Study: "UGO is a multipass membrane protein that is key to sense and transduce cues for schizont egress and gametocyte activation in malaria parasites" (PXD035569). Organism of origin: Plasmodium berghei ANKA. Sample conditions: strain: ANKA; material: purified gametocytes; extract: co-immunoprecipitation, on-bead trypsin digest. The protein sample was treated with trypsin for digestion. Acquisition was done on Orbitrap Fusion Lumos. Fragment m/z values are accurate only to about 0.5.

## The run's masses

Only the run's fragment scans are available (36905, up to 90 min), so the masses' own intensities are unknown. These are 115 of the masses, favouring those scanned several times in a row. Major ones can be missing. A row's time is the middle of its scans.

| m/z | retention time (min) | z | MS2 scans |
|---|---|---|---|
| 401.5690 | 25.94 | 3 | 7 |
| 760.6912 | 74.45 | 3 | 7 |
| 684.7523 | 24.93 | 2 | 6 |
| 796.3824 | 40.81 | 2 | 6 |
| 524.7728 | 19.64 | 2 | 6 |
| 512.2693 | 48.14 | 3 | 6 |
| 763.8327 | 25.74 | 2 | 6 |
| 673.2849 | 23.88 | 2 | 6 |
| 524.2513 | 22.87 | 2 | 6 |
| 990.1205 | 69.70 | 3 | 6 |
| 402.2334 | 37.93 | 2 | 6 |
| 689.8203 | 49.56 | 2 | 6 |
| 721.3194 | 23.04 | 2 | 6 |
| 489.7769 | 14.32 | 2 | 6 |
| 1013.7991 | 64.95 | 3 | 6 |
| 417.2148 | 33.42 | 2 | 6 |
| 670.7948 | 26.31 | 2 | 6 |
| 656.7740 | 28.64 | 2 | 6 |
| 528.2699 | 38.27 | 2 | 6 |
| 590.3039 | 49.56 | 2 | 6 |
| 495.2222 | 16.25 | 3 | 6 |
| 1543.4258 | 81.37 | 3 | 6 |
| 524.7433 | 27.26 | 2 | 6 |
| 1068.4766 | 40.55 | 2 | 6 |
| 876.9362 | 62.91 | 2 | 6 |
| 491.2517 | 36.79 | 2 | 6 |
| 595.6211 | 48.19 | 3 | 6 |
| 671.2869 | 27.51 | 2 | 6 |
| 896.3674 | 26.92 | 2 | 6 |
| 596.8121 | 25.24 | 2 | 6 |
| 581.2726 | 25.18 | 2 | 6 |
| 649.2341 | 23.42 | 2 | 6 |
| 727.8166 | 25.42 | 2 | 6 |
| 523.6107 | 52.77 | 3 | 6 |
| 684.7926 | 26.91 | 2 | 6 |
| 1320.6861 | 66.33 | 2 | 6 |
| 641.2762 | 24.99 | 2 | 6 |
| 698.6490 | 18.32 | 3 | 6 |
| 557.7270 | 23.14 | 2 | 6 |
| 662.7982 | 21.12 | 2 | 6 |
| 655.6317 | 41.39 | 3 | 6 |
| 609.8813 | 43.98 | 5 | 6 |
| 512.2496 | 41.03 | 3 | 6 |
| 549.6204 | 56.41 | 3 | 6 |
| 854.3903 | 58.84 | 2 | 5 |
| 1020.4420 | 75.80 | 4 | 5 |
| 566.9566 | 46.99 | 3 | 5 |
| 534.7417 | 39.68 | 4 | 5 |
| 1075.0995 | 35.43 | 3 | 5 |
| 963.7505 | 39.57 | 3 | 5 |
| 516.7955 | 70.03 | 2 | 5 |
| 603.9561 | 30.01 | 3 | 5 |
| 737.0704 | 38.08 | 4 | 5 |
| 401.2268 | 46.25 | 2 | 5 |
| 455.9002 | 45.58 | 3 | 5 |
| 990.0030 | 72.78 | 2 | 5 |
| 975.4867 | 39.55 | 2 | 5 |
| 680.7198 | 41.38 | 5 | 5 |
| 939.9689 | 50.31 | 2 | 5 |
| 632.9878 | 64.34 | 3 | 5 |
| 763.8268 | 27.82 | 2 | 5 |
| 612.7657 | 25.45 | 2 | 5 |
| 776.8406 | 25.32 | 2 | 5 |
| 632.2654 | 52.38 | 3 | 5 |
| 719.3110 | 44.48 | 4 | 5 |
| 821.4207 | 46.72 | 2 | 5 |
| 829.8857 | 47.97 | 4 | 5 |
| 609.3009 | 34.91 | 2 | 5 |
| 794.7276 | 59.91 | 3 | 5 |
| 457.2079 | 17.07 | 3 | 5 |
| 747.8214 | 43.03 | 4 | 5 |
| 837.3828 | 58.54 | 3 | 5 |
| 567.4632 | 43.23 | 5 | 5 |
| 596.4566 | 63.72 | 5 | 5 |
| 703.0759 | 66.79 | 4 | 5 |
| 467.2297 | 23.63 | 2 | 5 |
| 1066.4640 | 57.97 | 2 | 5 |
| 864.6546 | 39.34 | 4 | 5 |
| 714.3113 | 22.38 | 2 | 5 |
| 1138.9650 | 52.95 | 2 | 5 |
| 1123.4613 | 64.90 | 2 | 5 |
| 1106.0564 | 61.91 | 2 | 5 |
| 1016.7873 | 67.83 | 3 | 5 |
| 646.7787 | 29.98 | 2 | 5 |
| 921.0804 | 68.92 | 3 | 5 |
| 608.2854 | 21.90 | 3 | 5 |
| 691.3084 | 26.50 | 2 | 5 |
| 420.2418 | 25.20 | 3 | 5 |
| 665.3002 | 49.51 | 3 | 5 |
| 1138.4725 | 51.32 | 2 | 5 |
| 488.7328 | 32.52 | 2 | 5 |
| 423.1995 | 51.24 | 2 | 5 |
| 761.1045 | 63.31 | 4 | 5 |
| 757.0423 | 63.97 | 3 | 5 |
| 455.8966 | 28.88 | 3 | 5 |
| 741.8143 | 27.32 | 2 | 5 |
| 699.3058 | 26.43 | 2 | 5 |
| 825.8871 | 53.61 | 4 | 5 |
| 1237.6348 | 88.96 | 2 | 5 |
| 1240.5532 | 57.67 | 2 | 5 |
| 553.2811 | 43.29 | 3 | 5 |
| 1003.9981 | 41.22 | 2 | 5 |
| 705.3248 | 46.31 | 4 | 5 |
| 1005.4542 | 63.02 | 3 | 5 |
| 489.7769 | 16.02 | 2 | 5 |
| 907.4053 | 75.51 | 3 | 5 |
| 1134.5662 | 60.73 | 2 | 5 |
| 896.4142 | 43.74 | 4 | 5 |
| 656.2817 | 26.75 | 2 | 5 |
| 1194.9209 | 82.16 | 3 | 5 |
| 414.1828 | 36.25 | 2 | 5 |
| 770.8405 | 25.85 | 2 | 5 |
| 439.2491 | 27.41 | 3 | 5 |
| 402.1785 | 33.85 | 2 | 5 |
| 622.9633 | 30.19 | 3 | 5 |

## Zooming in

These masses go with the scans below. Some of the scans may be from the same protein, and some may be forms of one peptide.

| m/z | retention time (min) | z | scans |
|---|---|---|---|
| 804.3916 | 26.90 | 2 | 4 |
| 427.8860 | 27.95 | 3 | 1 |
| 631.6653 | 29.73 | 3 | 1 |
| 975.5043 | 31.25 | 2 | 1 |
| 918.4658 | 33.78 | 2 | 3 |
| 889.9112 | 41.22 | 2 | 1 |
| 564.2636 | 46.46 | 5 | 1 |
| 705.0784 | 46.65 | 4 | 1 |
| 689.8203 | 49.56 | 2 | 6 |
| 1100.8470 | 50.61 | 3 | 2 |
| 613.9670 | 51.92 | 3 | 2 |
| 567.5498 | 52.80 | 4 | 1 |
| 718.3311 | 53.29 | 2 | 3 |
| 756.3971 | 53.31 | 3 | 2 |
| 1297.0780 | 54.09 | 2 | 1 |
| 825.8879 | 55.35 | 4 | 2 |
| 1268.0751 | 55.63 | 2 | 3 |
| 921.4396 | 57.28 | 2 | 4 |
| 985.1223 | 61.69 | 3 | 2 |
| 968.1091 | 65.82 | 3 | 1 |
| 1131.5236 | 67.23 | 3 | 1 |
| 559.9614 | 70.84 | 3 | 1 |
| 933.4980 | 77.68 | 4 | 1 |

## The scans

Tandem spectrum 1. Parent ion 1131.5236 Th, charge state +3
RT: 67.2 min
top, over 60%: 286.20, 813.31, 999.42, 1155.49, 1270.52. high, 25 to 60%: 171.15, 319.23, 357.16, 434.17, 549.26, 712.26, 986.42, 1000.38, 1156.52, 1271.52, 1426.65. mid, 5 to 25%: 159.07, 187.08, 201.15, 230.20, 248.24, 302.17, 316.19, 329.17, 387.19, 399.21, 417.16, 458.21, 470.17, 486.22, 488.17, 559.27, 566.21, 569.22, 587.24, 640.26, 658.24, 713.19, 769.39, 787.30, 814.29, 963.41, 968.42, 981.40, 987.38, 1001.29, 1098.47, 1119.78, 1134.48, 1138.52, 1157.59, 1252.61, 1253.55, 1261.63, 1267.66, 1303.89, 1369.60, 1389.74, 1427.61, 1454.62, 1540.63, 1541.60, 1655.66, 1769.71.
Candidates, best first:
  AVDAETAEKAFKQYANDNGVDGVWTYDDATK, firm, 99%
From: Immunoglobulin G-binding protein G (spg, P06654, Streptococcus sp.), a common contaminant
Annotation:
imm. W 159.07
b2 171.15
y2-H2O 230.20
y2 248.24
b3 286.20
y3-NH3 302.17
y3 319.23
a4 329.17
b4 357.16
y4-NH3 417.16
y4 434.17
b9²⁺ or a5 458.21
b5 486.22
y5 549.26
a6 559.27
b6-H2O 569.22
b6 587.24
b7-H2O 640.26
b7 658.24
y6 712.26
y6+i 713.19
b8-H2O 769.39
b8 787.30
y7 813.31
y7+i 814.29
b10-H2O 968.42
y8-H2O 981.40
b10 986.42
b10+i 987.38
y8 999.42
y8+i 1000.38
y9 1098.47
b21²⁺ 1119.78
y10-NH3 1138.52
y10 1155.49
y10+i 1156.52
y11-H2O 1252.61
b12 1261.63
y11 1270.52
y11+i 1271.52
y23²⁺ 1303.89
y12 1369.60
b13 1389.74
y13 1426.65
y13+i 1427.61
y26²⁺ 1454.62
y14 1540.63
y14+i 1541.60
y15 1655.66
y16 1769.71

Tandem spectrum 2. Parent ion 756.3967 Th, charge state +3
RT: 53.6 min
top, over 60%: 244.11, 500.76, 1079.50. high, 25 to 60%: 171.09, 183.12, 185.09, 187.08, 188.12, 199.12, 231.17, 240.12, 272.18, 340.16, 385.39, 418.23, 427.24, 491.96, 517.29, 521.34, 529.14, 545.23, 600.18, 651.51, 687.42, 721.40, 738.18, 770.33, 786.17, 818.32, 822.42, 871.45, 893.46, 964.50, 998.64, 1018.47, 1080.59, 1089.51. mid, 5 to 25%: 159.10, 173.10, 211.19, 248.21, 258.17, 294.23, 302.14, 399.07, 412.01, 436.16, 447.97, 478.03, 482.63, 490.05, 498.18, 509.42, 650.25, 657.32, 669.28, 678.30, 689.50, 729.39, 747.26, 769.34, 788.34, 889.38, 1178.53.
Candidates, best first:
  [+57.0215]-TLKGETTTEAVDAATAEKVFK, good, 85%
From: Immunoglobulin G-binding protein G (spg, P06654, Streptococcus sp.), a common contaminant
Annotation:
b1 159.10
a2 244.11
b2 272.18
y2 294.23
y4 521.34
b10²⁺ 545.23
y5 650.25
b6-H2O 669.28
b6 687.42
y6 721.40
b7-H2O 770.33
b7 788.34
y7 822.42
b8-H2O 871.45
b8 889.38
y8 893.46
y9 964.50
y19²⁺ 998.64
b9 1018.47
y10 1079.50
y10+i 1080.59
b10 1089.51
y11 1178.53

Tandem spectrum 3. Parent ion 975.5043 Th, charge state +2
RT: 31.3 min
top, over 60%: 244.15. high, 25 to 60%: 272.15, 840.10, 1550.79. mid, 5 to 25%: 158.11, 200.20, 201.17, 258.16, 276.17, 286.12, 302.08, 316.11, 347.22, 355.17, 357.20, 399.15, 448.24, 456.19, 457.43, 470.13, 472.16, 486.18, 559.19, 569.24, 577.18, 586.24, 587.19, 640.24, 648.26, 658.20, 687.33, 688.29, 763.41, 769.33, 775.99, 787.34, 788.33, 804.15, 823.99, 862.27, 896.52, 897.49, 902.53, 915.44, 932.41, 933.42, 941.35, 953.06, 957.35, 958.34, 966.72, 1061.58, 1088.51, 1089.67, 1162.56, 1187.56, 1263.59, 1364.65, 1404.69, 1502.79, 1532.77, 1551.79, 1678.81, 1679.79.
Candidates, best first:
  [+57.0215]-TLKGETTTKAVDAETAEK, good, 90%
From: Immunoglobulin G-binding protein G (spg, P06654, Streptococcus sp.), a common contaminant
Annotation:
a2 244.15
y2-H2O 258.16
b2 272.15
y2 276.17
y3 347.22
y4 448.24
y5-H2O 559.19
b5-NH3 569.24
y5 577.18
b5 586.24
y6 648.26
b6 687.33
y7 763.41
y15²⁺ 775.99
y16²⁺ 840.10
y8 862.27
y17²⁺ 896.52
b17²⁺ 902.53
y9-H2O 915.44
y9 933.42
parent-H2O²⁺ 966.72
y10 1061.58
b10 1088.51
y11 1162.56
b11 1187.56
y12 1263.59
y13 1364.65
b14 1502.79
y15-H2O 1532.77
y15 1550.79
y15+i 1551.79
y16 1678.81
y16+i 1679.79

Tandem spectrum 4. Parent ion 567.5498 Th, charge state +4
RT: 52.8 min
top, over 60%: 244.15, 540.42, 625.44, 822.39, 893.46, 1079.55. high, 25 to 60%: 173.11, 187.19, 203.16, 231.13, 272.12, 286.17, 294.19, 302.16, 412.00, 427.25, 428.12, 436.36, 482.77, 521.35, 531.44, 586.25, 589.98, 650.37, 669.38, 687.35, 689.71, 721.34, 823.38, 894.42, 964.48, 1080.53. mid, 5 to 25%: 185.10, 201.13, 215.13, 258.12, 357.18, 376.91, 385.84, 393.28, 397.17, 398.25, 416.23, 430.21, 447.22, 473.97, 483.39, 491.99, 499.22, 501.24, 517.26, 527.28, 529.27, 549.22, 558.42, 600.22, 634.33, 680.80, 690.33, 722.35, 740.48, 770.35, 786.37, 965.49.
Candidates, best first: unassigned

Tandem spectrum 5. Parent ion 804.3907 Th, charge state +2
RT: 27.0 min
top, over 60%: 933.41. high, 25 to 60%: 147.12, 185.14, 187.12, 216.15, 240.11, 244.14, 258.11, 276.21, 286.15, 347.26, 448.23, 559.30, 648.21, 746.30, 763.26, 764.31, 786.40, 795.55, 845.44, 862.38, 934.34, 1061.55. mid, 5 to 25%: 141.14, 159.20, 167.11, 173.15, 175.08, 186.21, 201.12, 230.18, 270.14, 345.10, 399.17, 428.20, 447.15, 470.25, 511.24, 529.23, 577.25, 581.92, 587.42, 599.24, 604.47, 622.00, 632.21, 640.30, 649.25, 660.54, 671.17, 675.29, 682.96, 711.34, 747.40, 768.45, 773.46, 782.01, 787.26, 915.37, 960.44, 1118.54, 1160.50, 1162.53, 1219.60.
Relative to scan 3, this peptide measures about 342.23 Da lighter. Shared peaks include scan 3's y4, y5, y6, y7, y8, y9, y10 and y11. Moved by the same mass: scan 3's b5 to 244.14 (b2 here), b6 to 345.10 (b3 here), b10 to 746.30 (b7 here), b11 to 845.44 (b8 here), b14 to 1160.50 (b11 here).
Candidates, best first:
  [+57.0215]-GETTTKAVDAETAEK, tentative, 55%
  GE[+57.0215]TTTKAVDAETAEK, speculative, 15%
From: Immunoglobulin G-binding protein G (spg, P06654, Streptococcus sp.), a common contaminant, if the peptide is right
Annotation under the best match:
y1 147.12
a2 216.15
b2 244.14
y2 276.21
b3 345.10
y3 347.26
b4-H2O 428.20
y4 448.23
b5-H2O 529.23
y5-H2O 559.30
y5 577.25
y11²⁺ 581.92
y6 648.21
y6+i 649.25
b6 675.29
y13²⁺ 682.96
b7 746.30
b7+i 747.40
y7 763.26
y7+i 764.31
parent-H2O²⁺ 795.55
b8 845.44
y8 862.38
y9-H2O 915.37
y9 933.41
y9+i 934.34
b9 960.44
y10 1061.55
b11 1160.50
y11 1162.53

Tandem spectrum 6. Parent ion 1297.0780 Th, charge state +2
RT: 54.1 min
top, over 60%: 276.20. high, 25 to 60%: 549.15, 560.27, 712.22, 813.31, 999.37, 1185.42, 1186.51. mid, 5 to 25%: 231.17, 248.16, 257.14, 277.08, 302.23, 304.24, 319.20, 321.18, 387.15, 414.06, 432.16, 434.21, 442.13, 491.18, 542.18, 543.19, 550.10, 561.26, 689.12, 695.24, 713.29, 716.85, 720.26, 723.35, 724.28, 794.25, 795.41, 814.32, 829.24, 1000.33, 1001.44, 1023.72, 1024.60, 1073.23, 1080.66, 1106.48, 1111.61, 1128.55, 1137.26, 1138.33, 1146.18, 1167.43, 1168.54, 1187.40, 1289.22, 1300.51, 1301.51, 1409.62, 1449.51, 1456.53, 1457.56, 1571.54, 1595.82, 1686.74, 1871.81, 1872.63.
Candidates, best first:
  [+57.0215]-VFKQYANDNGVDGEWTYDDATK, fair, 70%
From: Immunoglobulin G-binding protein G (spg, P06654, Streptococcus sp.), a common contaminant, if the peptide is right
Annotation:
y2-NH3 231.17
y2 248.16
a2 276.20
b2 304.24
y3 319.20
b3-H2O 414.06
b3 432.16
y4 434.21
b4-H2O 542.18
y5 549.15
y5+i 550.10
b4 560.27
b4+i 561.26
y6 712.22
y6+i 713.29
b5 723.35
b6 794.25
y7 813.31
y7+i 814.32
y8 999.37
y8+i 1000.33
b18²⁺ 1080.66
y9 1128.55
y10-H2O 1167.43
y10-NH3 1168.54
y10 1185.42
y10+i 1186.51
y11 1300.51
y11+i 1301.51
y13 1456.53

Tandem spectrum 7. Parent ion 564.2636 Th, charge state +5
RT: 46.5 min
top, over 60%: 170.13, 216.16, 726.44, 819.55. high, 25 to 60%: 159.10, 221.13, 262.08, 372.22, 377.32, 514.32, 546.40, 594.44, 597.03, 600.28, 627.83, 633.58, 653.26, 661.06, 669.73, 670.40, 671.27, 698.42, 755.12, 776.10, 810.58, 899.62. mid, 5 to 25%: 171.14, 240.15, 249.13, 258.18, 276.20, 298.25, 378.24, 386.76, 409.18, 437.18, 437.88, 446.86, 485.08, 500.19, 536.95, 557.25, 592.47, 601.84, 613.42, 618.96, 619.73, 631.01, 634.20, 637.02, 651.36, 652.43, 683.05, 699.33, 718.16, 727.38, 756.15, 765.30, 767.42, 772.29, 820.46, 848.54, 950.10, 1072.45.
Candidates, best first:
  [+57.0215]-WQQGNTFTC[+57.0215]SVLHEGLHNHHTEK, fair, 75%
Annotation:
imm. W 159.10
a1 216.16
y2 276.20
b2 372.22
y3 377.32
b3 500.19
y4 514.32
y9²⁺ 536.95
b4 557.25
y15³⁺ 600.28
y5 651.36
b5-H2O 653.26
y11²⁺ 669.73
y12²⁺ 726.44
y6 765.30
b6 772.29
y13²⁺ 776.10
y14²⁺ 819.55
y15²⁺ 899.62
y9 1072.45

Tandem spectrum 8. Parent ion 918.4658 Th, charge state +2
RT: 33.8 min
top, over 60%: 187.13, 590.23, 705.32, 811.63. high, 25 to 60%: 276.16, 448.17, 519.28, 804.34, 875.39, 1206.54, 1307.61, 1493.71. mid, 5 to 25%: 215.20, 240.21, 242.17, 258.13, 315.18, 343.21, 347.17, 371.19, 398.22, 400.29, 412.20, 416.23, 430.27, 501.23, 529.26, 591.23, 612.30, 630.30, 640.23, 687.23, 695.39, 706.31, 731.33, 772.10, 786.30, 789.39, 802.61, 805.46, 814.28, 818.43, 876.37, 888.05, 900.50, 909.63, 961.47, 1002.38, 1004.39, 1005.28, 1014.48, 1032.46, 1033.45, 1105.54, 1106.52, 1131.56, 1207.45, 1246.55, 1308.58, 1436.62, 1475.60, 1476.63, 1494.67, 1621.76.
Candidates, best first:
  TLKGETTTEAVDAATAEK, firm, 99%
From: Immunoglobulin G-binding protein G (spg, P06654, Streptococcus sp.), a common contaminant
Annotation:
a2 187.13
b2 215.20
y2-H2O 258.13
y2 276.16
a3 315.18
b3 343.21
y3 347.17
b4 400.29
y4-H2O 430.27
y4 448.17
a5 or y5-H2O 501.23
y5 519.28
b5 529.26
y6 590.23
y6+i 591.23
b6-H2O 612.30
b6 630.30
y7-H2O 687.23
y7 705.32
y7+i 706.31
b7 731.33
y8-H2O 786.30
y8 804.34
y8+i 805.46
y16²⁺ 811.63
b8-H2O 814.28
y9 875.39
y9+i 876.37
parent-H2O²⁺ 909.63
b9 961.47
y10 1004.39
y10+i 1005.28
b10-H2O 1014.48
b10 1032.46
b10+i 1033.45
y11 1105.54
y11+i 1106.52
b11 1131.56
y12 1206.54
y12+i 1207.45
b12 1246.55
y13 1307.61
y13+i 1308.58
y14 1436.62
y15-H2O 1475.60
y15 1493.71
y15+i 1494.67
y16 1621.76

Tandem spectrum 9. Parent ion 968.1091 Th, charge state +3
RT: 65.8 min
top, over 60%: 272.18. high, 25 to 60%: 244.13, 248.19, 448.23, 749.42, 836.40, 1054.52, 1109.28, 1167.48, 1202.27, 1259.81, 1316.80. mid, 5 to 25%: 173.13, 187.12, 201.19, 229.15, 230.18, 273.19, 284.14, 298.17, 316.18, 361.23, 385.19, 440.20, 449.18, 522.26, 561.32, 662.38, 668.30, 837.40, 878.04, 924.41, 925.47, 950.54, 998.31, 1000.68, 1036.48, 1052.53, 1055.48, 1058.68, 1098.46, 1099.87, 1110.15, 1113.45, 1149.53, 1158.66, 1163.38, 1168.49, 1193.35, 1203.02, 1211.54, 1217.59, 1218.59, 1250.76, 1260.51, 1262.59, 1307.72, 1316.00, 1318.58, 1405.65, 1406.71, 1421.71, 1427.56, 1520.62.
Candidates, best first:
  DGVLDSVTDQDSKDSTYSMSSTLSLTK + a sodium ion in place of a proton (+21.982 Da) (site open), good, 90%
Annotation:
b2 173.13
y2-H2O 230.18
a3 244.13
y2 248.19
b3 272.18
y3 361.23
b4 385.19
y4 448.23
y4+i 449.18
y5 561.32
y6 662.38
b7-H2O 668.30
y7 749.42
y8 836.40
y8+i 837.40
y24³⁺ 878.04
b9 924.41
b9+i 925.47
y10-H2O 1036.48
b10 1052.53
y10 1054.52
y10+i 1055.48
y19²⁺ 1058.68
y20²⁺ 1109.28
b11-H2O or y21-H2O²⁺ 1149.53
y21²⁺ 1158.66
b11 1167.48
b11+i 1168.49
y22²⁺ 1202.27
y11 1217.59
y11+i 1218.59
y23²⁺ 1259.81
b24-H2O²⁺ 1262.59
y24²⁺ 1316.00
y12 1318.58
y13 1405.65
y13+i 1406.71
y14 1520.62

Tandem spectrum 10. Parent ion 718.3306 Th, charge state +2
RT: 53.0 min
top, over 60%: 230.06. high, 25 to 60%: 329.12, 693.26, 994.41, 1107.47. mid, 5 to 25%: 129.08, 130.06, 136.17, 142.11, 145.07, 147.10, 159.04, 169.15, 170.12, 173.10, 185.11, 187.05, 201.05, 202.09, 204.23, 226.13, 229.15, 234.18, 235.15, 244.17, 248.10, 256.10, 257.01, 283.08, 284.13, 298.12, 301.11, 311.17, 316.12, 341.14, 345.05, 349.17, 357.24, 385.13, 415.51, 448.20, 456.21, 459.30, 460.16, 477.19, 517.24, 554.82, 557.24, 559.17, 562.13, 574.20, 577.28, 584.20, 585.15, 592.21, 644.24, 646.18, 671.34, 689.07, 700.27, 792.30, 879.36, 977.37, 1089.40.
Candidates, best first:
  [+57.0215]-DGVLDSVTDQDSK, tentative, 55%
  D[+57.0215]GVLDSVTDQDSK, speculative, 30%
Annotation under the best match:
y1-H2O 129.08
a1 145.07
y1 147.10
b1 173.10
a2 202.09
b2 230.06
y2 234.18
a3 301.11
b3-H2O 311.17
b3 329.12
y3 349.17
y4-NH3 460.16
y4 477.19
b5 557.24
y5-H2O 574.20
y5 592.21
b6 644.24
y6 693.26
y7 792.30
y8 879.36
y9-NH3 977.37
y9 994.41
y10-H2O 1089.40
y10 1107.47

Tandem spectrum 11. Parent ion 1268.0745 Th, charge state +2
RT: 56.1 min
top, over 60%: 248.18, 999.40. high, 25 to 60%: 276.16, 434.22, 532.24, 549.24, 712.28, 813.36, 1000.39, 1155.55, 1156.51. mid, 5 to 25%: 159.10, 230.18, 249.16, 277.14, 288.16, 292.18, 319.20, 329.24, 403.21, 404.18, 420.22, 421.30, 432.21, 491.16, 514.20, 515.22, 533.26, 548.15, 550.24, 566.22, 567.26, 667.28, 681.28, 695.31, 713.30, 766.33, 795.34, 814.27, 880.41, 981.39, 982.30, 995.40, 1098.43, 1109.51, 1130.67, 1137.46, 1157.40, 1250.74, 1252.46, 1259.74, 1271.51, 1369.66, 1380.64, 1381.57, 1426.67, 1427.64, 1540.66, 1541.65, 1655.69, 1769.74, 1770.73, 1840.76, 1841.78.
Relative to scan 1, the neutral mass is about 857.41 Da lighter. Recurring here: that scan's y8, y9, y10, y12, y13, y14, y15 and y16. Moved by the same mass: scan 1's b12 to 404.18 (b3 here), b13 to 532.24 (b4 here).
Candidates, best first:
  [+57.0215]-AFKQYANDNGVDGVWTYDDATK, fair, 75%
From: Immunoglobulin G-binding protein G (spg, P06654, Streptococcus sp.), a common contaminant, if the peptide is right
Annotation:
imm. W 159.10
y2-H2O 230.18
y2 248.18
b2 276.16
y3 319.20
b3 404.18
y4 434.22
b4-H2O 514.20
b4 532.24
b4+i 533.26
y5 549.24
y5+i 550.24
a5 667.28
b5 695.31
y6 712.28
y6+i 713.30
b6 766.33
y7-H2O 795.34
y7 813.36
y7+i 814.27
b7 880.41
y8-H2O 981.39
b8 995.40
y8 999.40
y8+i 1000.39
y9 1098.43
b9 1109.51
y20²⁺ 1130.67
y10-H2O 1137.46
y10 1155.55
y10+i 1156.51
y11-H2O 1252.46
y12 1369.66
b12 1380.64
b12+i 1381.57
y13 1426.67
y13+i 1427.64
y14 1540.66
y14+i 1541.65
y15 1655.69
y16 1769.74
y16+i 1770.73
y17 1840.76
y17+i 1841.78

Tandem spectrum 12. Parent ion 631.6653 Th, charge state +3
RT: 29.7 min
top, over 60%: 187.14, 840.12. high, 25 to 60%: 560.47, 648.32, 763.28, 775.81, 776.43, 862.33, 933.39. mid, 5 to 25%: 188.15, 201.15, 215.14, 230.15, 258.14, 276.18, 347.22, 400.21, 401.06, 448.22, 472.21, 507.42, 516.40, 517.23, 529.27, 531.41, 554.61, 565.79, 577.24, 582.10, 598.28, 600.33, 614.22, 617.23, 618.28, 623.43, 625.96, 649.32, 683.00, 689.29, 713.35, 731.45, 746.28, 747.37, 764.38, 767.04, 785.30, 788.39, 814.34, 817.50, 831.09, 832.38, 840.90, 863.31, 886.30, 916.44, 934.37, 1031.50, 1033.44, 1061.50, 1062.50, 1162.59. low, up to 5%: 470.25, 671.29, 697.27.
Relative to scan 3, this peptide measures about 57.02 Da lighter. The peaks in common include scan 3's y6, y7, y8, y9, y10, y11, y15²⁺ and y16²⁺. Shifted by that mass: scan 3's b2 to 215.14, b5 to 529.27, b10 to 1031.50.
Candidates, best first:
  TLKGETTTKAVDAETAEK, firm, 99%
From: Immunoglobulin G-binding protein G (spg, P06654, Streptococcus sp.), a common contaminant
Annotation:
a2 187.14
b2 215.14
y2-H2O 258.14
y2 276.18
y3 347.22
b4 400.21
y4 448.22
b10²⁺ 516.40
b5 529.27
y10²⁺ 531.41
y16³⁺ 560.47
b11²⁺ 565.79
y5 577.24
y6 648.32
y6+i 649.32
y13²⁺ 683.00
b7-H2O 713.35
b7 731.45
y7-NH3 746.28
y7 763.28
y7+i 764.38
y15-H2O²⁺ 767.04
y15²⁺ 775.81
b8-H2O 814.34
y16-H2O²⁺ 831.09
b8 832.38
y16²⁺ 840.12
y8 862.33
y8+i 863.31
y9-NH3 916.44
y9 933.39
y9+i 934.37
b10 1031.50
y10 1061.50
y10+i 1062.50
y11 1162.59

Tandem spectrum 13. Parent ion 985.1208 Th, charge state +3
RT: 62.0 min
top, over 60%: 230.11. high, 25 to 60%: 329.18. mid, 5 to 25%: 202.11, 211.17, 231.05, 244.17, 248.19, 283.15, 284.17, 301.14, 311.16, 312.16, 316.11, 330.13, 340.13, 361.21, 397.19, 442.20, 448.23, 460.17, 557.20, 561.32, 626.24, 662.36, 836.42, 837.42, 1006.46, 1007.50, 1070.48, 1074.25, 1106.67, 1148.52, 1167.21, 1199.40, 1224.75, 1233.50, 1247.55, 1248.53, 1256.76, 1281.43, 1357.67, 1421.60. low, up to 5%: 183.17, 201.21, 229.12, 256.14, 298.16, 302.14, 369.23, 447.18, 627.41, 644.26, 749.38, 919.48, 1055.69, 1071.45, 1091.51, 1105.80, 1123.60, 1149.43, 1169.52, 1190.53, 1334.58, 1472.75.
Compared with scan 9, the neutral mass is about 51.04 Da heavier. Recurring here: scan 9's y2, y3, y4, y5, y6, y7 and y8.
Candidates, best first:
  [+57.0215]-DGVLDSVTDQDSKDSTYSM[+15.9949]SSTLSLTK, fair, 65%
  D[+57.0215]GVLDSVTDQDSKDSTYSM[+15.9949]SSTLSLTK, speculative, 10%
Annotation under the best match:
a2 202.11
b2 230.11
y2 248.19
a3 301.14
b3-H2O 311.16
b3 329.18
y3 361.21
b4 442.20
y4 448.23
b5 557.20
y5 561.32
b6-H2O 626.24
b6 644.26
y6 662.36
y7 749.38
y8 836.42
y8+i 837.42
y19²⁺ 1055.69
y10 1070.48
y10+i 1071.45
y11 1233.50
y23-H2O²⁺ 1247.55
y23²⁺ 1256.76
y12 1334.58
y13 1421.60

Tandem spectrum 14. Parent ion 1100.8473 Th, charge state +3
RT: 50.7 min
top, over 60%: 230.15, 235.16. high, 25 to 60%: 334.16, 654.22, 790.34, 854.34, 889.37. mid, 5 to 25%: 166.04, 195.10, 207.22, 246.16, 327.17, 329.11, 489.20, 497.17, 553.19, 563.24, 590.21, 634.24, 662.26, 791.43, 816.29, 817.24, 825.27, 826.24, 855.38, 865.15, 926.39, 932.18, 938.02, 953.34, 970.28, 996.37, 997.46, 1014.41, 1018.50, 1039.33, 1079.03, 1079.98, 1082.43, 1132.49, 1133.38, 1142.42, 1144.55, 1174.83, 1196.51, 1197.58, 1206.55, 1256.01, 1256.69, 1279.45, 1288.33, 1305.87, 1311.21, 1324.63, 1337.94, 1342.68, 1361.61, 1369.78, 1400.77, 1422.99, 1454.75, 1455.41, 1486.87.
Candidates, best first:
  TQVPHVYTMSPTKEEM[+15.9949]TQNEVSITC[+57.0215]M[+15.9949]VK, firm, 99%
Annotation:
b2 230.15
y2 246.16
b3 329.11
y4 553.19
b5 563.24
y5 654.22
b6 662.26
b7 825.27
y7 854.34
y7+i 855.38
b15²⁺ 865.15
b8 926.39
y8 953.34
y18²⁺ 1079.03
y9 1082.43
b10 1144.55
y10 1196.51
y22-H2O²⁺ 1311.21
b12 1342.68
y23²⁺ 1369.78
b25²⁺ 1454.75
y25²⁺ 1486.87

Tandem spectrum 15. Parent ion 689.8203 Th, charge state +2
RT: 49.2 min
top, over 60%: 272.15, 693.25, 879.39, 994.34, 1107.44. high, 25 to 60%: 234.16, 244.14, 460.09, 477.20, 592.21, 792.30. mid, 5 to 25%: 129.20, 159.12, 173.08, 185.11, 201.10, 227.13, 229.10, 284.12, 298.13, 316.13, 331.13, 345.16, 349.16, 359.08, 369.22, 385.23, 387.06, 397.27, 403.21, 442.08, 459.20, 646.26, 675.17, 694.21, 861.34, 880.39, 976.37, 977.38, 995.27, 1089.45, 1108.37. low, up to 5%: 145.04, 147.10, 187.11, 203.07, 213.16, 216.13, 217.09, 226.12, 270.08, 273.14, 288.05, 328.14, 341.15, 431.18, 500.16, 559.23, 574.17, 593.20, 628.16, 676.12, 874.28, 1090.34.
Against scan 9, this peptide measures about 1523.68 Da lighter. The peaks in common include scan 9's b2, b3 and b4.
Candidates, best first:
  DGVLDSVTDQDSK, firm, 99%
Annotation:
a2 145.04
y1 147.10
b2 173.08
y2-H2O 216.13
y2-NH3 217.09
y2 234.16
a3 244.14
b3 272.15
y3-H2O 331.13
y3 349.16
b4 385.23
y4-H2O 459.20
y4 477.20
b5 500.16
a6 559.23
y5-H2O 574.17
y5 592.21
y5+i 593.20
y6 693.25
y6+i 694.21
y7 792.30
y8-H2O 861.34
y8 879.39
y8+i 880.39
y9-H2O 976.37
y9 994.34
y9+i 995.27
y10-H2O 1089.45
y10-H2O+i 1090.34
y10 1107.44
y10+i 1108.37

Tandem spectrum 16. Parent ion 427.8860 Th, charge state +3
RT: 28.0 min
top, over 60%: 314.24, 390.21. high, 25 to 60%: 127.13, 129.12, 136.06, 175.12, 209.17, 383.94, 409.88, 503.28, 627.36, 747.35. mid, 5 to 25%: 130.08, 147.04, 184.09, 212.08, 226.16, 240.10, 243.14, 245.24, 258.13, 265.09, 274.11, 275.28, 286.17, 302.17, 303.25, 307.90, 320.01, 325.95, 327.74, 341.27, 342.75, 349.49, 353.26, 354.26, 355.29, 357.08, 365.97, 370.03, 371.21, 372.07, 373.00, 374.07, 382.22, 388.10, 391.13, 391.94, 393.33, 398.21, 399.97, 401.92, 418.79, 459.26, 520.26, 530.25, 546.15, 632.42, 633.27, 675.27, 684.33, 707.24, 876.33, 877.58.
Candidates, best first: unknown

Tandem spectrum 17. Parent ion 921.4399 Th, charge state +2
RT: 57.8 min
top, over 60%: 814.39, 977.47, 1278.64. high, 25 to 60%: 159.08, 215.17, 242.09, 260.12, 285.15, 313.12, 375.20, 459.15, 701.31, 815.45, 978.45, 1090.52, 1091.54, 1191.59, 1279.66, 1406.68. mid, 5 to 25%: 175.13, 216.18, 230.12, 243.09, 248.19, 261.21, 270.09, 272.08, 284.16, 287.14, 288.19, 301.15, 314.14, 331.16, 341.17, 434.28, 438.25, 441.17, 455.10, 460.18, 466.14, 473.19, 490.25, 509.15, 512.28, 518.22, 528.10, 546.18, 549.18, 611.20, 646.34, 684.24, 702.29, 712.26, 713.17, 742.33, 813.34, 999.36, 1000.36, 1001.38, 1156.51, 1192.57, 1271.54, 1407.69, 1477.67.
Candidates, best first: unassigned

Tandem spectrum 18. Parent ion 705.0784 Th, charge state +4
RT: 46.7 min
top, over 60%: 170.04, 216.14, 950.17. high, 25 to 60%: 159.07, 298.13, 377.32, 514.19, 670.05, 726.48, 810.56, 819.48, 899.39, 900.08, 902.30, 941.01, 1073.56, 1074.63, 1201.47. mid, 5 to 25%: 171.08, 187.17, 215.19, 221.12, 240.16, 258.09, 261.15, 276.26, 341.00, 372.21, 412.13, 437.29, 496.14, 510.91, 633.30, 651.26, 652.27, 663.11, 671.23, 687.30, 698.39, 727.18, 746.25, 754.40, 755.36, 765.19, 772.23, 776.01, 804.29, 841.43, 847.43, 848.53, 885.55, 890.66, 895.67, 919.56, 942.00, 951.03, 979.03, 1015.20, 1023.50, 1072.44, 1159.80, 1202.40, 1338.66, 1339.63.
Candidates, best first:
  [+57.0215]-WQQGNTFTC[+57.0215]SVLHEGLHNHHTEK, speculative, 35%
Annotation:
imm. W 159.07
a1 216.14
y2-H2O or y4²⁺ 258.09
b2 372.21
y3 377.32
y4-H2O 496.14
y4 514.19
y5 651.26
y11²⁺ 670.05
y12²⁺ 726.48
y6 765.19
b6 772.23
y13²⁺ 776.01
y14²⁺ 819.48
y15²⁺ 899.39
y7 902.30
y16-H2O²⁺ 941.01
y16²⁺ 950.17
y17²⁺ 1023.50
y9 1072.44
y20²⁺ 1159.80
y10 1201.47
y10+i 1202.40
y11 1338.66
y11+i 1339.63

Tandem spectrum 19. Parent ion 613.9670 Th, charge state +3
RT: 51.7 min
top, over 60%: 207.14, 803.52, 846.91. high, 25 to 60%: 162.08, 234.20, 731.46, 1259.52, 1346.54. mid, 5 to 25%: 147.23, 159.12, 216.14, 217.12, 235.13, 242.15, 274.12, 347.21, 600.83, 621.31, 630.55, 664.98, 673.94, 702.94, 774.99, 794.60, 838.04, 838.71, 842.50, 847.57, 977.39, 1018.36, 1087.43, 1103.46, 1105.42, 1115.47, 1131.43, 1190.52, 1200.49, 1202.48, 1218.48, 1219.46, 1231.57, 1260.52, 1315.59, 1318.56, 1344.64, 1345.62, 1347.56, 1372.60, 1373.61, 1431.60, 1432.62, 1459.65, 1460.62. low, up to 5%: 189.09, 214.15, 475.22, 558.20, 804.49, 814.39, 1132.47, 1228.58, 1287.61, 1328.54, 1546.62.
Candidates, best first: no peptide assigned

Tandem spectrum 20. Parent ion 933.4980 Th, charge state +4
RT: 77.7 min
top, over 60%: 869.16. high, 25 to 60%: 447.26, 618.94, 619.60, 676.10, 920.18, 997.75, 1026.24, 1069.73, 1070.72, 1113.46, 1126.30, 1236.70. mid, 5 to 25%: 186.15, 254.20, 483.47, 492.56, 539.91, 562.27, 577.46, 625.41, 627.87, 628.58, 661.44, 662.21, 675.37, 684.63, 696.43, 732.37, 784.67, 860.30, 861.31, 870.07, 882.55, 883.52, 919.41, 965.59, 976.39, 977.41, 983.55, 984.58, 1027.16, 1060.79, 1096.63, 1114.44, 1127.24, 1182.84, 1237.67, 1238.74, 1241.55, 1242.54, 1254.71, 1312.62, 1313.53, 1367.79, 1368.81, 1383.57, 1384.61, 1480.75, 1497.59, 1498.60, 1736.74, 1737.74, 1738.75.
Candidates, best first: not identified

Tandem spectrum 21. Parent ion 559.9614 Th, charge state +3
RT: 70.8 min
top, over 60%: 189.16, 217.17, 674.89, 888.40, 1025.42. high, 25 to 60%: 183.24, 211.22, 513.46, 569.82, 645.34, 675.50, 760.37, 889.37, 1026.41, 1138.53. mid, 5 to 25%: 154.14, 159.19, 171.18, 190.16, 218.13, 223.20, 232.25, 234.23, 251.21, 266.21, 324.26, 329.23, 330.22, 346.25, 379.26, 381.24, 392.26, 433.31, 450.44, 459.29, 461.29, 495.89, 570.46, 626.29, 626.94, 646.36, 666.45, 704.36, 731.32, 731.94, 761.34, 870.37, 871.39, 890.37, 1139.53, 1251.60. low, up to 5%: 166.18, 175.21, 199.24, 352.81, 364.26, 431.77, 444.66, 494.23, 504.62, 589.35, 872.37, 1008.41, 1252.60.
Candidates, best first:
  SELPILHQDWLNGR, firm, 99%
Annotation:
imm. W 159.19
y1 175.21
a2 189.16
b2 217.17
y2 232.25
y3-NH3 329.23
b3 330.22
y3 346.25
y11³⁺ 450.44
y4 459.29
y8²⁺ 513.46
y9²⁺ 569.82
y10²⁺ 626.29
y5 645.34
y5+i 646.36
y11²⁺ 674.89
y12²⁺ 731.32
y6 760.37
y6+i 761.34
y7-H2O 870.37
y7-NH3 871.39
y7-NH3+i 872.37
y7 888.40
y7+i 889.37
y8-NH3 1008.41
y8 1025.42
y8+i 1026.41
y9 1138.53
y9+i 1139.53
y10 1251.60
y10+i 1252.60

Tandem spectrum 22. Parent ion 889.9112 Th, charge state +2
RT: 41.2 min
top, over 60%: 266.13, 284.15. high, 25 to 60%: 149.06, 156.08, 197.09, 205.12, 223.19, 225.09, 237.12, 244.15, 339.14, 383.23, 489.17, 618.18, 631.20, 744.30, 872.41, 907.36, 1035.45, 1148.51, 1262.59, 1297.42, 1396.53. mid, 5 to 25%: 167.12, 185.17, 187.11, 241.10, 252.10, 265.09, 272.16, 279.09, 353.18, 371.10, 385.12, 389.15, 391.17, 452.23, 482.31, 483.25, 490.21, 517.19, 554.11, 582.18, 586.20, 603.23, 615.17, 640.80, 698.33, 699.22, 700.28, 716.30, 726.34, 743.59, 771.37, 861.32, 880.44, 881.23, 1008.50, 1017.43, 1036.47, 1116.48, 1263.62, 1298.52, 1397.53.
Candidates, best first:
  YESHNLYTC[+57.0215]EVVHK, firm, 99%
Annotation:
a2 265.09
y2-H2O 266.13
y2 284.15
y3 383.23
y4 482.31
a4 489.17
b4 517.19
a5 603.23
b5 631.20
y11²⁺ 700.28
a6 716.30
b6-H2O 726.34
b6 744.30
y6 771.37
y7 872.41
b7 907.36
b8 1008.50
y8-H2O 1017.43
y8 1035.45
y8+i 1036.47
y9 1148.51
y10 1262.59
y10+i 1263.62
b10 1297.42
b10+i 1298.52
b11 1396.53
b11+i 1397.53

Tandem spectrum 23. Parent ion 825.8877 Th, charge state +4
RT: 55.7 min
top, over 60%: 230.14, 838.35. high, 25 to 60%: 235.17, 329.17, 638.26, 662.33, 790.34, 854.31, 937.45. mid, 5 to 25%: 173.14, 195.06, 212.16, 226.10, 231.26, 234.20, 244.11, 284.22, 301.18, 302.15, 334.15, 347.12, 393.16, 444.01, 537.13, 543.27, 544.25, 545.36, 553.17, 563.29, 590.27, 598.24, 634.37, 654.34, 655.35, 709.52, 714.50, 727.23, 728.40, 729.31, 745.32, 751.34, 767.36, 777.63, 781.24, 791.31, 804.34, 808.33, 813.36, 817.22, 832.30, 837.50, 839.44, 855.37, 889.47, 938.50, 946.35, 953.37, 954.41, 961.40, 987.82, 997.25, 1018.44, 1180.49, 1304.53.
Candidates, best first:
  TQVPHVYTM[+15.9949]SPTKEEM[+15.9949]TQNEVSITC[+57.0215]MVK, tentative, 45%
  TQVPHVYTM[+15.9949]SPTKEEMTQNEVSITC[+57.0215]M[+15.9949]VK, tentative, 45%
  TQVPHVYTMSPTKEEM[+15.9949]TQNEVSITC[+57.0215]M[+15.9949]VK, speculative, 10%
Annotation under the best match:
b2-H2O 212.16
b2 230.14
a3 301.18
b3 329.17
y4 537.13
b5 563.29
a6 634.37
y5 638.26
b6 662.33
y6 751.34
b14²⁺ or b7-NH3 808.33
y7 838.35
y7+i 839.44
y8 937.45
y8+i 938.50
b16²⁺ 946.35
b17²⁺ 997.25
y10 1180.49

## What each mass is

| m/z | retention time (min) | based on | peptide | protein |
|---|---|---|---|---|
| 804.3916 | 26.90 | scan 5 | [+57.0215]-GETTTKAVDAETAEK (uncertain) | spg of Streptococcus sp., a contaminant, if the peptide is right |
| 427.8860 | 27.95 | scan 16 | unlabelled | - |
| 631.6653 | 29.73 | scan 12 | TLKGETTTKAVDAETAEK | spg of Streptococcus sp., a contaminant |
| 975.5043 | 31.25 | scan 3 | [+57.0215]-TLKGETTTKAVDAETAEK | spg of Streptococcus sp., a contaminant |
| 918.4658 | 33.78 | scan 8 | TLKGETTTEAVDAATAEK | spg of Streptococcus sp., a contaminant |
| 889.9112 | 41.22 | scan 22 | YESHNLYTC[+57.0215]EVVHK | - |
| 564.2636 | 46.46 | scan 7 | [+57.0215]-WQQGNTFTC[+57.0215]SVLHEGLHNHHTEK (uncertain) | - |
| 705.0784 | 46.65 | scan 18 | [+57.0215]-WQQGNTFTC[+57.0215]SVLHEGLHNHHTEK (only a guess) | - |
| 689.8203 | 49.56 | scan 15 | DGVLDSVTDQDSK | - |
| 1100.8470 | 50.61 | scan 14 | TQVPHVYTMSPTKEEM[+15.9949]TQNEVSITC[+57.0215]M[+15.9949]VK | - |
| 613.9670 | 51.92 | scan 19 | unlabelled | - |
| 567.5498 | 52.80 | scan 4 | unlabelled | - |
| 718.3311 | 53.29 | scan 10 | [+57.0215]-DGVLDSVTDQDSK (site uncertain) | - |
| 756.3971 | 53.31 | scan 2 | [+57.0215]-TLKGETTTEAVDAATAEKVFK | spg of Streptococcus sp., a contaminant |
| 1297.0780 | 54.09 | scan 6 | [+57.0215]-VFKQYANDNGVDGEWTYDDATK (uncertain) | spg of Streptococcus sp., a contaminant, if the peptide is right |
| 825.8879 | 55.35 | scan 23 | TQVPHVYTM[+15.9949]SPTKEEM[+15.9949]TQNEVSITC[+57.0215]MVK (site uncertain) | - |
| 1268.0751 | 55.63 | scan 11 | [+57.0215]-AFKQYANDNGVDGVWTYDDATK (uncertain) | spg of Streptococcus sp., a contaminant, if the peptide is right |
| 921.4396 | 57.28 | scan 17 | unlabelled | - |
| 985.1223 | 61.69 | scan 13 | [+57.0215]-DGVLDSVTDQDSKDSTYSM[+15.9949]SSTLSLTK (uncertain) | - |
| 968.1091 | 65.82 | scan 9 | DGVLDSVTDQDSKDSTYSMSSTLSLTK and a sodium ion in place of a proton (+21.982 Da), position not fixed by the fragments | - |
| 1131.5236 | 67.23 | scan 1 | AVDAETAEKAFKQYANDNGVDGVWTYDDATK | spg of Streptococcus sp., a contaminant |
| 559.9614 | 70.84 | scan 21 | SELPILHQDWLNGR | - |
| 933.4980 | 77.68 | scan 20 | unlabelled | - |

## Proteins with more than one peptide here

- Scans 1, 2, 3, 8 and 12: 4 peptides of Immunoglobulin G-binding protein G (spg, P06654, Streptococcus sp.), a common contaminant. These scans cover residues 237-257 and 307-346 of its 448 residues. Scans 5, 6 and 11 may belong here too.